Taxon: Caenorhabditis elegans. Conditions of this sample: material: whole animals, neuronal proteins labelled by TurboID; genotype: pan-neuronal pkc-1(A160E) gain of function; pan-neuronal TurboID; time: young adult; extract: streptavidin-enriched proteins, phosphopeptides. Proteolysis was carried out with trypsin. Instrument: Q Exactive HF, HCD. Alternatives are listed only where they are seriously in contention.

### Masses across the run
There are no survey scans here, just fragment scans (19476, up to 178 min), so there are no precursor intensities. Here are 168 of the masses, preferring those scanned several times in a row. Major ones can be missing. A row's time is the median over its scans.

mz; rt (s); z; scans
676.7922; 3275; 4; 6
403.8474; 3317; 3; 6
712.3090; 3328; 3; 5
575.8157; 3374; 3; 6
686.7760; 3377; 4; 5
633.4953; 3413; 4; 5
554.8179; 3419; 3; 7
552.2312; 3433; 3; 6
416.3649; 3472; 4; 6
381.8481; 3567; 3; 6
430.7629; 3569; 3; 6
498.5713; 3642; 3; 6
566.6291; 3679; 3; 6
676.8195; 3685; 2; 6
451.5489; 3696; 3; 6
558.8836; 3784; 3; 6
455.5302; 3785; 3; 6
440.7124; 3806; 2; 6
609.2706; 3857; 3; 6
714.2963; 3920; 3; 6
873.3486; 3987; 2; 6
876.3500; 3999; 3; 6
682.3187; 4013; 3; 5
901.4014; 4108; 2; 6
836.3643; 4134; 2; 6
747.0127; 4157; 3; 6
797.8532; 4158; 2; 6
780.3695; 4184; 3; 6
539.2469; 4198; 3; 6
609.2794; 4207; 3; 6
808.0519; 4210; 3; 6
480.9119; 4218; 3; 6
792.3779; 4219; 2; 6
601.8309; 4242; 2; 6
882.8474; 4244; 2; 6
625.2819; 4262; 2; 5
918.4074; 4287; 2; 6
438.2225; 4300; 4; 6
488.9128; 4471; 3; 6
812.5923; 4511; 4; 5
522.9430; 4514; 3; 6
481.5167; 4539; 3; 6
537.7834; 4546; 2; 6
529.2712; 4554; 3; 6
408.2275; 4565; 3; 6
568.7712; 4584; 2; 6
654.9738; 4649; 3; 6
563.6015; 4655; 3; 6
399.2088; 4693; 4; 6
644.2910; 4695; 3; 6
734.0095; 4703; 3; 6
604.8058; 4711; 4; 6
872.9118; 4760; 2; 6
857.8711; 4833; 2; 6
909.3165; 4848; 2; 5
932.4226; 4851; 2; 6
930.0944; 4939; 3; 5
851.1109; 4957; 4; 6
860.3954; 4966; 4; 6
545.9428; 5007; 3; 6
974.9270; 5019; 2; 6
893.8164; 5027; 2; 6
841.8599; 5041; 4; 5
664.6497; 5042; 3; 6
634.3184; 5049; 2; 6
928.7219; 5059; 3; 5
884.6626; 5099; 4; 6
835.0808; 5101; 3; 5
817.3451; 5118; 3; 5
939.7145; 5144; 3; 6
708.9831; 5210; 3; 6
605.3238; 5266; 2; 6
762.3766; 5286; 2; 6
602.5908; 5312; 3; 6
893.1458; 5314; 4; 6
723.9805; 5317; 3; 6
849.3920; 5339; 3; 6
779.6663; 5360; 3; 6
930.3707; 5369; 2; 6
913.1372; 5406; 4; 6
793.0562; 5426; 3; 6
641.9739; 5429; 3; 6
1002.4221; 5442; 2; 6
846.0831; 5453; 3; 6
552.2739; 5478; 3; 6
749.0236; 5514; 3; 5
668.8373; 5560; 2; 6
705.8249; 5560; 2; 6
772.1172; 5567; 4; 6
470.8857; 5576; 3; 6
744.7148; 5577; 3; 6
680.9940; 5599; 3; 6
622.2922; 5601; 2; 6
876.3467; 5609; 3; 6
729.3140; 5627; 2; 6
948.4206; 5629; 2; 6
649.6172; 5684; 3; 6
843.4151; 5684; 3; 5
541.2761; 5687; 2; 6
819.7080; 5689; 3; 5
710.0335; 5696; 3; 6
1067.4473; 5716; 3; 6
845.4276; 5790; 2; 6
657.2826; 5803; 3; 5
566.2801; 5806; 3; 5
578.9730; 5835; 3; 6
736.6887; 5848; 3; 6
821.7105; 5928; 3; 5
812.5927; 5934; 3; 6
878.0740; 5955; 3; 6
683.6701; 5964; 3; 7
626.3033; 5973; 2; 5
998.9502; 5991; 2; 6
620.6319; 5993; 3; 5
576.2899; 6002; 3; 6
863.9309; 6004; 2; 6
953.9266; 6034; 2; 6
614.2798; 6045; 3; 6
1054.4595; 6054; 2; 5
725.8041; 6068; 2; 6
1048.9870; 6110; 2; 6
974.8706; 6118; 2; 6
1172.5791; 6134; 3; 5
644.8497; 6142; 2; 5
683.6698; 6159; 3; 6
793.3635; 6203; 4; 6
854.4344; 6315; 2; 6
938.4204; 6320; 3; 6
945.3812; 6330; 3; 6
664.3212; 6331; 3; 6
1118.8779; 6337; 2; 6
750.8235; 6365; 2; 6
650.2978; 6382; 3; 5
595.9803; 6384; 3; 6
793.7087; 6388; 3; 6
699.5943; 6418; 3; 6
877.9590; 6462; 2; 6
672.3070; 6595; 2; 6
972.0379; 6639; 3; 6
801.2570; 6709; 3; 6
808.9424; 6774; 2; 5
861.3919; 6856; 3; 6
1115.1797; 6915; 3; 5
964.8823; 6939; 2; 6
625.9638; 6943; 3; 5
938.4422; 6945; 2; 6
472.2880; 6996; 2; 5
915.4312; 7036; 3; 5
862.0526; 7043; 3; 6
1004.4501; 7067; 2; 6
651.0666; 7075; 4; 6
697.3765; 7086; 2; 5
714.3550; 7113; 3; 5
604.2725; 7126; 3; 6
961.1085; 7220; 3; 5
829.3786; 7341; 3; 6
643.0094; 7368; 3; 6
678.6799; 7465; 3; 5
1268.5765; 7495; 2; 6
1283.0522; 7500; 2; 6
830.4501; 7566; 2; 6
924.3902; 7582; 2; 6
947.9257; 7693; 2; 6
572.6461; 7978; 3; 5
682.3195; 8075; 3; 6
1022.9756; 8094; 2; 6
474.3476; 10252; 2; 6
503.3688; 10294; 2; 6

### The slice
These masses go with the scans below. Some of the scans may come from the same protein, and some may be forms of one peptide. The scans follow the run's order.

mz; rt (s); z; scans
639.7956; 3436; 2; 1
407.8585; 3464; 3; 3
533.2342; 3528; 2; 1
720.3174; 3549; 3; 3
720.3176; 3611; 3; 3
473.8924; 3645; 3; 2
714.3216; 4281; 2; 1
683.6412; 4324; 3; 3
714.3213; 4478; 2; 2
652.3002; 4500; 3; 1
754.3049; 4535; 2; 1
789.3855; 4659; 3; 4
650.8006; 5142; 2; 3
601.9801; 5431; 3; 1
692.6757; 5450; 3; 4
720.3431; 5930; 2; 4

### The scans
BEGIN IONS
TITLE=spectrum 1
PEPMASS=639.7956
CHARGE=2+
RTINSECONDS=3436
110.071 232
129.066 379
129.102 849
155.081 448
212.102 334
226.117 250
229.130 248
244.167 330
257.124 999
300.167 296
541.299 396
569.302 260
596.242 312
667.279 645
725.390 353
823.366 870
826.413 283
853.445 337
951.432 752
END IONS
Possible sequences:
1) GAAGAGAGVAANS[+79.9663]PK (confidence 99%)
Protein: Uncharacterized protein (CELE_F36H12.4, O76717)
Identified fragments: b2 at 129.066, y1-H2O at 129.102, a4 at 229.130, y2 at 244.167, b4 at 257.124, y6-H3PO4 at 569.302, y5 at 596.242, y6 at 667.279, y8-H3PO4 at 725.390, y8 at 823.366, y10-H3PO4 at 853.445, y10 at 951.432

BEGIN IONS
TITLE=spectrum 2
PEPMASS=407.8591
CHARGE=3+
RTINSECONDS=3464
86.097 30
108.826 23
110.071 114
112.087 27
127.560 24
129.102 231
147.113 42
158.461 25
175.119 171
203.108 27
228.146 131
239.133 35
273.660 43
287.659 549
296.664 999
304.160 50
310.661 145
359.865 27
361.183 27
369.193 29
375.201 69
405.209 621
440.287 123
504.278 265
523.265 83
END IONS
Possible sequences:
1) RAPES[+79.9663]PVTER (confidence 99%)
Protein: Phosphatidate cytidylyltransferase (cdgs-1, P53439)
Identified fragments: immonium R-NH3 at 112.087, y1 at 175.119, y3^2+ at 203.108, b2 at 228.146, y2 at 304.160, b6-H3PO4^2+ at 310.661, precursor-H3PO4^3+ at 375.201, y3 at 405.209, y4 at 504.278, b5-H3PO4 at 523.265

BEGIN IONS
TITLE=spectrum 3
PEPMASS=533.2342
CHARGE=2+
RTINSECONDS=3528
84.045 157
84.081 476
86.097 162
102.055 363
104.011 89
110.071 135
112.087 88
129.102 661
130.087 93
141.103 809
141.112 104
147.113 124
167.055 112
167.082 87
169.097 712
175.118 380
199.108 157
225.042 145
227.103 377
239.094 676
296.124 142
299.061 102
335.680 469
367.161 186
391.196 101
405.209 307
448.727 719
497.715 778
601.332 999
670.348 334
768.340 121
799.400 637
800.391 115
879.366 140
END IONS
Possible sequences:
1) APES[+79.9663]PVTER (confidence 98%)
Protein: Phosphatidate cytidylyltransferase (cdgs-1, P53439)
Identified fragments: immonium E-H2O at 84.045, immonium E at 102.055, immonium R-NH3 at 112.087, a2 at 141.103, b2 at 169.097, y1 at 175.118, internal-PE-CO at 199.108, internal-PE at 227.103, y6-H3PO4^2+ at 335.680, b4-H3PO4 at 367.161, y3 at 405.209, y8-H3PO4^2+ at 448.727, y8^2+ at 497.715, y5 at 601.332, y6-H3PO4 at 670.348, y7-H3PO4 at 799.400, y7-H2O at 879.366

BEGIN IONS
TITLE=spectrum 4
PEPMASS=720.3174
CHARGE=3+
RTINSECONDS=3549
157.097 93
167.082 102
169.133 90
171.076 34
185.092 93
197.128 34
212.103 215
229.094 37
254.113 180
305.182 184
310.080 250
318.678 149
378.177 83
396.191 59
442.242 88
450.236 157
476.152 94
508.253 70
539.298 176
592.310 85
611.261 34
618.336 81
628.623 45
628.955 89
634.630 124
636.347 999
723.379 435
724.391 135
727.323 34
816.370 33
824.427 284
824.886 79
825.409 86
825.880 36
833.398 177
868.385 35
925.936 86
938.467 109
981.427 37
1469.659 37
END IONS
Possible sequences:
1) AAS[+79.9663]PSPVSSENNNTSPPHSAK (confidence 95%)
Protein: Putative glycerophosphocholine phosphodiesterase GPCPD1 homolog 2 (gpcp-2, Q10003)
Identified fragments: internal-PS-CO at 157.097, internal-PS-H2O at 167.082, internal-PV-CO at 169.133, internal-PS at 185.092, internal-PV at 197.128, b3-H3PO4 at 212.103, internal-NN at 229.094, y3 at 305.182, b3 at 310.080, y6^2+ at 318.678, b5-H3PO4 at 396.191, y4 at 442.242, b5-H2O at 476.152, y5 at 539.298, b7-H3PO4 at 592.310, y6-H2O at 618.336, y6 at 636.347, y7 at 723.379, y8 at 824.427, y16-NH3^2+ at 824.886, y16^2+ at 833.398, y9 at 938.467, y14 at 1469.659

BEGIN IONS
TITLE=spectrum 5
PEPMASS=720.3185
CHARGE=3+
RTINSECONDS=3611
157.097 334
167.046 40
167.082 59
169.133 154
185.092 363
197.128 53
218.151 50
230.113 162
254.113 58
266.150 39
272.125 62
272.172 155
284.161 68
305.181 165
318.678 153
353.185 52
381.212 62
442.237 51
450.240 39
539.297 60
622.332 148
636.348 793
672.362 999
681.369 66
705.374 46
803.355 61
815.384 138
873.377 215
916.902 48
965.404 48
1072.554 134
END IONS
Same precursor as scan 4. A modification may sit on another residue here, which would move the fragments between the two sites. Recurring here: scan 4's y3, y4, y5, y6 and y6^2+.
Possible sequences:
1) AASPSPVSSENNNTS[+79.9663]PPHSAK (confidence 85%)
Protein: Putative glycerophosphocholine phosphodiesterase GPCPD1 homolog 2 (gpcp-2, Q10003)
Identified fragments: y2 at 218.151, b3 at 230.113, internal-SPS-H2O at 254.113, internal-SPV-H2O at 266.150, internal-SPS at 272.125, internal-SPV at 284.161, y3 at 305.181, y6^2+ at 318.678, y7-H3PO4^2+ at 353.185, internal-PSPV at 381.212, y4 at 442.237, y5 at 539.297, y6 at 636.348, y7-H3PO4 at 705.374, y7 at 803.355, y16^2+ at 873.377, y17^2+ at 916.902, y18^2+ at 965.404

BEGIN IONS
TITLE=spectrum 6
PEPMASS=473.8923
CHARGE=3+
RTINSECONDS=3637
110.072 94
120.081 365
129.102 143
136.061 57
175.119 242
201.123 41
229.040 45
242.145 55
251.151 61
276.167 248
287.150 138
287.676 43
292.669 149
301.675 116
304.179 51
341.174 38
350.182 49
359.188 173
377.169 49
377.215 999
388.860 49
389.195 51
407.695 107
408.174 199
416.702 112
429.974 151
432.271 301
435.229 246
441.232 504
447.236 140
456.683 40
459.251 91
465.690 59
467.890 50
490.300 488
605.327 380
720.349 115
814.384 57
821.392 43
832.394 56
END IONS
Possible sequences:
1) FRKS[+79.9663]TDDLTTR (confidence 95%)
Protein: Apical junction molecule ajm-1 (ajm-1, A0A1C3NSL9)
Identified fragments: immonium F at 120.081, y1 at 175.119, b4-H3PO4^2+ at 251.151, y2 at 276.167, b2-NH3 at 287.150, b5-H3PO4^2+ at 301.675, b2 at 304.179, b6-H3PO4^2+ at 359.188, y3 at 377.215, b6^2+ at 408.174, b7-H3PO4^2+ at 416.702, b3 at 432.271, precursor-H3PO4^3+ at 441.232, b7-H2O^2+ at 456.683, b7^2+ at 465.690, precursor-H2O^3+ at 467.890, y4 at 490.300, y5 at 605.327, y6 at 720.349, y7 at 821.392, b7-H3PO4 at 832.394

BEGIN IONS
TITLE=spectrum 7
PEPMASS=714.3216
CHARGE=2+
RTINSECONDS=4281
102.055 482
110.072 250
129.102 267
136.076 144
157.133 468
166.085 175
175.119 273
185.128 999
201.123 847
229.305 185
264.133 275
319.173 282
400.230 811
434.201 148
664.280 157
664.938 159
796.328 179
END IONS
Possible sequences:
1) ALLSC[+57.0215]SGAST[+79.9663]PQR (confidence 50%)
2) ALLSC[+57.0215]SGAS[+79.9663]TPQR (confidence 20%)
3) ALLSC[+57.0215]S[+79.9663]GASTPQR (confidence 10%)
4) ALLS[+79.9663]C[+57.0215]SGASTPQR (confidence 10%)
Protein: Putative glycerophosphocholine phosphodiesterase GPCPD1 homolog 2 (gpcp-2, Q10003)
Identified fragments under the best match: a2 at 157.133, y1 at 175.119, b2 at 185.128, internal-LS at 201.123, y3 at 400.230, y7 at 796.328

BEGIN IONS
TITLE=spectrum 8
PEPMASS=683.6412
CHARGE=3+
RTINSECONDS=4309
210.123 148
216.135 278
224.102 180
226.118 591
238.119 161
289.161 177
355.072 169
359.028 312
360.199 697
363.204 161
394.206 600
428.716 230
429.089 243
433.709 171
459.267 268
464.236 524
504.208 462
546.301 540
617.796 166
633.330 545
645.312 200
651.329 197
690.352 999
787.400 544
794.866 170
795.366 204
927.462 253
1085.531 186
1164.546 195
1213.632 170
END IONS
Possible sequences:
1) FSKPQYDSAAS[+79.9663]PGSSVAGGR (confidence 98%)
Protein: HEAT repeat-containing protein 1 homolog (toe-1, Q23495)
Identified fragments: internal-SK at 216.135, internal-PQ at 226.118, y3 at 289.161, y4 at 360.199, b3 at 363.204, y9^2+ at 394.206, y10-H3PO4^2+ at 428.716, b7^2+ at 433.709, y5 at 459.267, y11-H3PO4^2+ at 464.236, internal-PQYD at 504.208, y6 at 546.301, y7 at 633.330, y8 at 690.352, y9 at 787.400, y17-H3PO4^2+ at 794.866, y17-H3PO4^2+ M+1 at 795.366, y11-H3PO4 at 927.462, y13-H3PO4 at 1085.531

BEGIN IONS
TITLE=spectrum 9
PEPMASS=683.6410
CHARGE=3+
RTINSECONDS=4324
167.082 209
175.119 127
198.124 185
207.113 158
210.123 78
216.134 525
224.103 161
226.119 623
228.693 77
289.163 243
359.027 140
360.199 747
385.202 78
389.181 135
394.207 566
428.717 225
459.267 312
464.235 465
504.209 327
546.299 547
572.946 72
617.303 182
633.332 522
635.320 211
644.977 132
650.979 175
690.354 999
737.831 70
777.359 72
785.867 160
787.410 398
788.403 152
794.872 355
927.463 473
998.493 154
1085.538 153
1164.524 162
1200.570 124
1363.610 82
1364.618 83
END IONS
The same precursor as scan 8 and at about the same time. Shared peaks include scan 8's y3, y4, y5, y6, y7, y8, y9 and y9^2+.
Possible sequences:
1) FSKPQYDSAAS[+79.9663]PGSSVAGGR (confidence 99%)
Protein: HEAT repeat-containing protein 1 homolog (toe-1, Q23495)
Identified fragments: y1 at 175.119, internal-PQ-CO at 198.124, a2 at 207.113, internal-SK at 216.134, internal-PQ at 226.119, y3 at 289.163, y4 at 360.199, y9-H2O^2+ at 385.202, internal-PQY at 389.181, y9^2+ at 394.207, y10-H3PO4^2+ at 428.717, y5 at 459.267, y11-H3PO4^2+ at 464.235, internal-PQYD at 504.209, y6 at 546.299, y7 at 633.332, precursor-H3PO4^3+ at 650.979, y8 at 690.354, y9 at 787.410, y17-H3PO4^2+ at 794.872, y11-H3PO4 at 927.463, y13-H3PO4 at 1085.538, b11-H3PO4 at 1164.524, y14-H3PO4 at 1200.570

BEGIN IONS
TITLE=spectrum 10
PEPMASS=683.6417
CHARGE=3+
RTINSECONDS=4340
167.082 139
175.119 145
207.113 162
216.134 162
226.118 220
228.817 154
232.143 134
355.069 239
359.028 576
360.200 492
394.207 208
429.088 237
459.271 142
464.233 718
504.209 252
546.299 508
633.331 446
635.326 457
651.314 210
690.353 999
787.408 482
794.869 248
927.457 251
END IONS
The same precursor as scan 8. Recurring here: that scan's y4, y5, y6, y7, y8, y9 and y9^2+.
Possible sequences:
1) FSKPQYDSAAS[+79.9663]PGSSVAGGR (confidence 85%)
2) FSKPQYDS[+79.9663]AASPGSSVAGGR (confidence 10%)
Protein: HEAT repeat-containing protein 1 homolog (toe-1, Q23495)
Identified fragments under the best match: y1 at 175.119, a2 at 207.113, internal-SK at 216.134, internal-PQ at 226.118, y2 at 232.143, y4 at 360.200, y9^2+ at 394.207, y5 at 459.271, y11-H3PO4^2+ at 464.233, internal-PQYD at 504.209, y6 at 546.299, y7 at 633.331, y8 at 690.353, y9 at 787.408, y17-H3PO4^2+ at 794.869, y11-H3PO4 at 927.457

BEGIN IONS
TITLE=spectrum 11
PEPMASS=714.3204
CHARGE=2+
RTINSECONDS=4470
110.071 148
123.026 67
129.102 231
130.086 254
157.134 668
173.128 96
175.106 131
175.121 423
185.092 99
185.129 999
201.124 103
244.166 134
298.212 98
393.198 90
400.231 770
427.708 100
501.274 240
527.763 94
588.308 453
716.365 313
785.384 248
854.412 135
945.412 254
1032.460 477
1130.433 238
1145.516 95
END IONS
Possible sequences:
1) ALLSC[+57.0215]S[+79.9663]GASTPQR (confidence 99%)
Protein: Putative glycerophosphocholine phosphodiesterase GPCPD1 homolog 2 (gpcp-2, Q10003)
Identified fragments: a2 at 157.134, internal-LS-CO at 173.128, y1 at 175.121, b2 at 185.129, internal-LS at 201.124, b3 at 298.212, y8-H3PO4^2+ at 393.198, y3 at 400.231, y4 at 501.274, y5 at 588.308, y7 at 716.365, y8-H3PO4 at 785.384, y9-H3PO4 at 945.412, y10-H3PO4 at 1032.460, y10 at 1130.433, y11-H3PO4 at 1145.516

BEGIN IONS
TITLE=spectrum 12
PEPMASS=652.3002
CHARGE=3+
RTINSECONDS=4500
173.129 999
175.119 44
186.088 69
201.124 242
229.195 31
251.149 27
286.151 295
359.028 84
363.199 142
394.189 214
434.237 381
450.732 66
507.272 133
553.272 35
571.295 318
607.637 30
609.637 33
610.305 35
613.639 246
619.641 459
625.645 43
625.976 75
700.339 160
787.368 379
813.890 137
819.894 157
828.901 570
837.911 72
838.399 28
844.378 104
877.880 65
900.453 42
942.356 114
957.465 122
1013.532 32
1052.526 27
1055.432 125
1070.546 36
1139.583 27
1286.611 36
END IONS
Possible sequences:
1) SIS[+79.9663]SSREDLLSEHATSR (confidence 40%)
2) SISS[+79.9663]SREDLLSEHATSR (confidence 30%)
3) SISSS[+79.9663]REDLLSEHATSR (confidence 25%)
Protein: Apical junction molecule ajm-1 (ajm-1, A0A1C3NSL9)
Identified fragments under the best match: a2 at 173.129, y1 at 175.119, b2 at 201.124, y5^2+ at 286.151, y3 at 363.199, y7^2+ at 394.189, y4 at 434.237, y8^2+ at 450.732, y9^2+ at 507.272, y5 at 571.295, precursor-H3PO4^3+ at 619.641, y6 at 700.339, y7 at 787.368, y15-H3PO4^2+ at 828.901, b8-H3PO4 at 844.378, y8 at 900.453, b8 at 942.356, b9-H3PO4 at 957.465, y9 at 1013.532, b9 at 1055.432, b10-H3PO4 at 1070.546, b12-H3PO4 at 1286.611

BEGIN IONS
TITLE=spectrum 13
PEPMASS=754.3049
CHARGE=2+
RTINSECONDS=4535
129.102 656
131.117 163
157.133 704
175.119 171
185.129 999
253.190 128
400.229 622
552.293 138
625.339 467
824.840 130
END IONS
Possible sequences:
1) ALLS[+79.9663]C[+57.0215]SGAST[+79.9663]PQR (confidence 35%)
2) ALLSC[+57.0215]S[+79.9663]GAST[+79.9663]PQR (confidence 15%)
3) ALLS[+79.9663]C[+57.0215]S[+79.9663]GASTPQR (confidence 15%)
4) ALLS[+79.9663]C[+57.0215]SGAS[+79.9663]TPQR (confidence 15%)
Protein: Putative glycerophosphocholine phosphodiesterase GPCPD1 homolog 2 (gpcp-2, Q10003), if the peptide is right
Identified fragments under the best match: a2 at 157.133, y1 at 175.119, b2 at 185.129, y3 at 400.229

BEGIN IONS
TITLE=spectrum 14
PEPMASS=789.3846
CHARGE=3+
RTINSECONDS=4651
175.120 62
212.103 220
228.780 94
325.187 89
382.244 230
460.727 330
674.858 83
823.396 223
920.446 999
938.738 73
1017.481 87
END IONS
Possible sequences:
1) KLAS[+79.9663]PDSQKSPNLPPSDYVSR (confidence 40%)
2) KLASPDSQKS[+79.9663]PNLPPSDYVSR (confidence 15%)
Protein: SH3 domain-containing protein (cdap-2, Q6A573), if the peptide is right
Identified fragments under the best match: y1 at 175.120, internal-PN at 212.103, internal-PNL at 325.187, b4-H3PO4 at 382.244, y8^2+ at 460.727, b13-H3PO4^2+ at 674.858, y7 at 823.396, y8 at 920.446, b9-H2O at 1017.481

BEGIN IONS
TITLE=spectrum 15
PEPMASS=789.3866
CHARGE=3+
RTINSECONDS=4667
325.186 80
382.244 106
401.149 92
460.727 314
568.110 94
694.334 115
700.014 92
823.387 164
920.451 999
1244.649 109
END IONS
Possible sequences:
1) KLAS[+79.9663]PDSQKSPNLPPSDYVSR (confidence 35%)
2) KLASPDSQKS[+79.9663]PNLPPSDYVSR (confidence 20%)
Protein: SH3 domain-containing protein (cdap-2, Q6A573), if the peptide is right
Identified fragments under the best match: internal-PNL at 325.186, b4-H3PO4 at 382.244, y8^2+ at 460.727, y7 at 823.387, y8 at 920.451, y11 at 1244.649

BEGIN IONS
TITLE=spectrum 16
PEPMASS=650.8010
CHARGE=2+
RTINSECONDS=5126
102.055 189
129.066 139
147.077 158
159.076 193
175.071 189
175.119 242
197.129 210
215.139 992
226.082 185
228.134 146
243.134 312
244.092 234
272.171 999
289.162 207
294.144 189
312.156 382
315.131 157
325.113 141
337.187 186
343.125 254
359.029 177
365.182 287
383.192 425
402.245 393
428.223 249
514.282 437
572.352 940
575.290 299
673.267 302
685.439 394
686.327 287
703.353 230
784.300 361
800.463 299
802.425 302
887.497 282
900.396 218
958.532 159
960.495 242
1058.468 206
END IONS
Possible sequences:
1) ELSAVQFSS[+79.9663]PR (confidence 90%)
2) ELSAVQFS[+79.9663]SPR (confidence 10%)
Protein: Apical junction molecule ajm-1 (ajm-1, A0A1C3NSL9)
Identified fragments under the best match: a1 at 102.055, internal-SA at 159.076, y1 at 175.119, a2 at 215.139, internal-VQ at 228.134, b2 at 243.134, y2 at 272.171, b3-H2O at 312.156, b4-H2O at 383.192, y4-H3PO4 at 428.223, y5-H3PO4 at 575.290, y5 at 673.267, y6-H3PO4 at 703.353, y6-NH3 at 784.300, y7-H3PO4 at 802.425, y7 at 900.396, y9-H3PO4 at 960.495, y9 at 1058.468

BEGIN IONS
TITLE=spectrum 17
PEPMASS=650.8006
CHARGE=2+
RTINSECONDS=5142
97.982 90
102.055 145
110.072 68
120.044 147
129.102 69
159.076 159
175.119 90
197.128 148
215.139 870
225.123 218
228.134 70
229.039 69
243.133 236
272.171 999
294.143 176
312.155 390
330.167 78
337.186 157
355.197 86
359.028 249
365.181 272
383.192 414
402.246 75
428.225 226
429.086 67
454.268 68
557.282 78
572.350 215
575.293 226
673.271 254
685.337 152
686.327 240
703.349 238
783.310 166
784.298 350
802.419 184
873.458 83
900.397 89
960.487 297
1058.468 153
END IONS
Same precursor as scan 16 and at about the same time. The peaks in common include scan 16's b2, y1, y2, y5, y7 and y9.
Possible sequences:
1) ELSAVQFSS[+79.9663]PR (confidence 95%)
Protein: Apical junction molecule ajm-1 (ajm-1, A0A1C3NSL9)
Identified fragments: a1 at 102.055, internal-SA at 159.076, y1 at 175.119, a2 at 215.139, b2-H2O at 225.123, internal-VQ at 228.134, b2 at 243.133, y2 at 272.171, b3-H2O at 312.155, b3 at 330.167, b4-H2O at 383.192, y4-H3PO4 at 428.225, y5-H3PO4 at 575.293, y5 at 673.271, y6-H3PO4 at 703.349, y6-NH3 at 784.298, y7-H3PO4 at 802.419, y8-H3PO4 at 873.458, y7 at 900.397, y9-H3PO4 at 960.487, y9 at 1058.468

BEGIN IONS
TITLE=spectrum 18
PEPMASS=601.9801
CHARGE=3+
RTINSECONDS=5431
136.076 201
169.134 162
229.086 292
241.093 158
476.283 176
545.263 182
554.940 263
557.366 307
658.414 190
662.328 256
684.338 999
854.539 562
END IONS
Possible sequences:
1) DIREST[+79.9663]PAPVTPISIK (confidence 60%)
2) DIRES[+79.9663]TPAPVTPISIK (confidence 30%)
Protein: B-related factor 1 (brf-1, A0A131MCT5)
Identified fragments under the best match: y5 at 557.366, y6 at 658.414, b6-H3PO4 at 684.338, y8 at 854.539

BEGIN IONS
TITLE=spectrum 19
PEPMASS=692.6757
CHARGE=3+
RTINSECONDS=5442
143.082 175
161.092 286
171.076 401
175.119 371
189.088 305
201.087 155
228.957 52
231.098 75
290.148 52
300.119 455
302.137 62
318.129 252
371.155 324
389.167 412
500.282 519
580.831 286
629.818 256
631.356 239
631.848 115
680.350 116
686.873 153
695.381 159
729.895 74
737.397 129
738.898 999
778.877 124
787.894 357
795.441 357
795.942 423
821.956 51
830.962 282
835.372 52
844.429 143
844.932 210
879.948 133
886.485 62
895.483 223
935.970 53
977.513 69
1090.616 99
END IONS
Possible sequences:
1) STEALSQTPLGRPAS[+79.9663]PLDR (confidence 99%)
Protein: Apical junction molecule ajm-1 (ajm-1, A0A1C3NSL9)
Identified fragments: a2 at 161.092, b2-H2O at 171.076, y1 at 175.119, b2 at 189.088, internal-EA at 201.087, internal-TE at 231.098, y2 at 290.148, b3-H2O at 300.119, internal-TEA at 302.137, b3 at 318.129, b4-H2O at 371.155, b4 at 389.167, y4 at 500.282, y11-H3PO4^2+ at 580.831, y11^2+ at 629.818, y12-H3PO4^2+ at 631.356, y12^2+ at 680.350, y13-H3PO4^2+ at 695.381, y7-H3PO4 at 737.397, y14-H3PO4^2+ at 738.898, y14-H2O^2+ at 778.877, y14^2+ at 787.894, y15-H3PO4^2+ at 795.441, y15-H3PO4^2+ M+1 at 795.942, y16-H3PO4^2+ at 830.962, y7 at 835.372, y15^2+ at 844.429, y15^2+ M+1 at 844.932, y16^2+ at 879.948, y17-H3PO4^2+ at 895.483, y17-NH3^2+ at 935.970

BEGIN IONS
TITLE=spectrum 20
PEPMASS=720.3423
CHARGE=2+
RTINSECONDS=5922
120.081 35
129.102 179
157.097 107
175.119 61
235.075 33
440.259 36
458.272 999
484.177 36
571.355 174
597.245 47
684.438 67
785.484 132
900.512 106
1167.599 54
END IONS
Possible sequences:
1) GVSS[+79.9663]EDTLIPSVR (confidence 50%)
2) GVS[+79.9663]SEDTLIPSVR (confidence 45%)
Protein: PH domain-containing protein (CELE_R09E10.6, Q21871)
Identified fragments under the best match: a2 at 129.102, b2 at 157.097, y1 at 175.119, y4-H2O at 440.259, y4 at 458.272, y5 at 571.355, y6 at 684.438, y7 at 785.484, y8 at 900.512, b12-H3PO4 at 1167.599

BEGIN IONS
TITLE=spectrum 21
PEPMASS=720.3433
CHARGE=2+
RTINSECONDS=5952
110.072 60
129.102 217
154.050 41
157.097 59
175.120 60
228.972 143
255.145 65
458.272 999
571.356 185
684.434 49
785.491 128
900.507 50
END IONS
Possible sequences:
1) GVSS[+79.9663]EDTLIPSVR (confidence 50%)
2) GVS[+79.9663]SEDTLIPSVR (confidence 45%)
Protein: PH domain-containing protein (CELE_R09E10.6, Q21871)
Identified fragments under the best match: a2 at 129.102, b2 at 157.097, y1 at 175.120, y4 at 458.272, y5 at 571.356, y6 at 684.434, y7 at 785.491, y8 at 900.507

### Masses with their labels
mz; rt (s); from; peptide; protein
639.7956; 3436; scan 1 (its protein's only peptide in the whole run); GAAGAGAGVAANS[+79.9663]PK; Uncharacterized protein (O76717) (rests on one peptide)
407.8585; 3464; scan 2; RAPES[+79.9663]PVTER; cdgs-1
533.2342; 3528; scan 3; APES[+79.9663]PVTER; cdgs-1
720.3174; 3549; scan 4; AAS[+79.9663]PSPVSSENNNTSPPHSAK; gpcp-2
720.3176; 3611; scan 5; AASPSPVSSENNNTS[+79.9663]PPHSAK; gpcp-2
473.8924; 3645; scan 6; FRKS[+79.9663]TDDLTTR; ajm-1
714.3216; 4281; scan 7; ALLSC[+57.0215]SGAST[+79.9663]PQR (site uncertain); gpcp-2
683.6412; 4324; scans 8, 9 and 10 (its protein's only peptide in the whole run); FSKPQYDSAAS[+79.9663]PGSSVAGGR; toe-1 (rests on one peptide)
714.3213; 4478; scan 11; ALLSC[+57.0215]S[+79.9663]GASTPQR; gpcp-2
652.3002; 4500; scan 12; SIS[+79.9663]SSREDLLSEHATSR (site uncertain); ajm-1
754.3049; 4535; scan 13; ALLS[+79.9663]C[+57.0215]SGAST[+79.9663]PQR (only a guess); gpcp-2, if the peptide is right
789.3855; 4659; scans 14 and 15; KLAS[+79.9663]PDSQKSPNLPPSDYVSR (only a guess); cdap-2, if the peptide is right
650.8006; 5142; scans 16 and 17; ELSAVQFSS[+79.9663]PR; ajm-1
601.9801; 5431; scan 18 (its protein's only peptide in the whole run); DIREST[+79.9663]PAPVTPISIK (site uncertain); brf-1 (rests on one peptide)
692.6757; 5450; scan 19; STEALSQTPLGRPAS[+79.9663]PLDR; ajm-1
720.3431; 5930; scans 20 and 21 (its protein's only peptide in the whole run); GVSS[+79.9663]EDTLIPSVR (site uncertain); PH domain-containing protein (Q21871) (rests on one peptide)

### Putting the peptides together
- Scans 2 and 3: 2 peptides of Phosphatidate cytidylyltransferase (cdgs-1, P53439). These scans cover residues 16-25 of its 465 residues.
- Scans 4, 5, 7 and 11: 2 peptides of Putative glycerophosphocholine phosphodiesterase GPCPD1 homolog 2 (gpcp-2, Q10003). These scans cover residues 723-756 of its 796 residues. Scan 13 may belong here too.
- Scans 6, 12, 16, 17 and 19: 4 peptides of Apical junction molecule ajm-1 (ajm-1, A0A1C3NSL9). These scans cover residues 303-319, 377-395, 1036-1046 and 1613-1623 of its 1644 residues.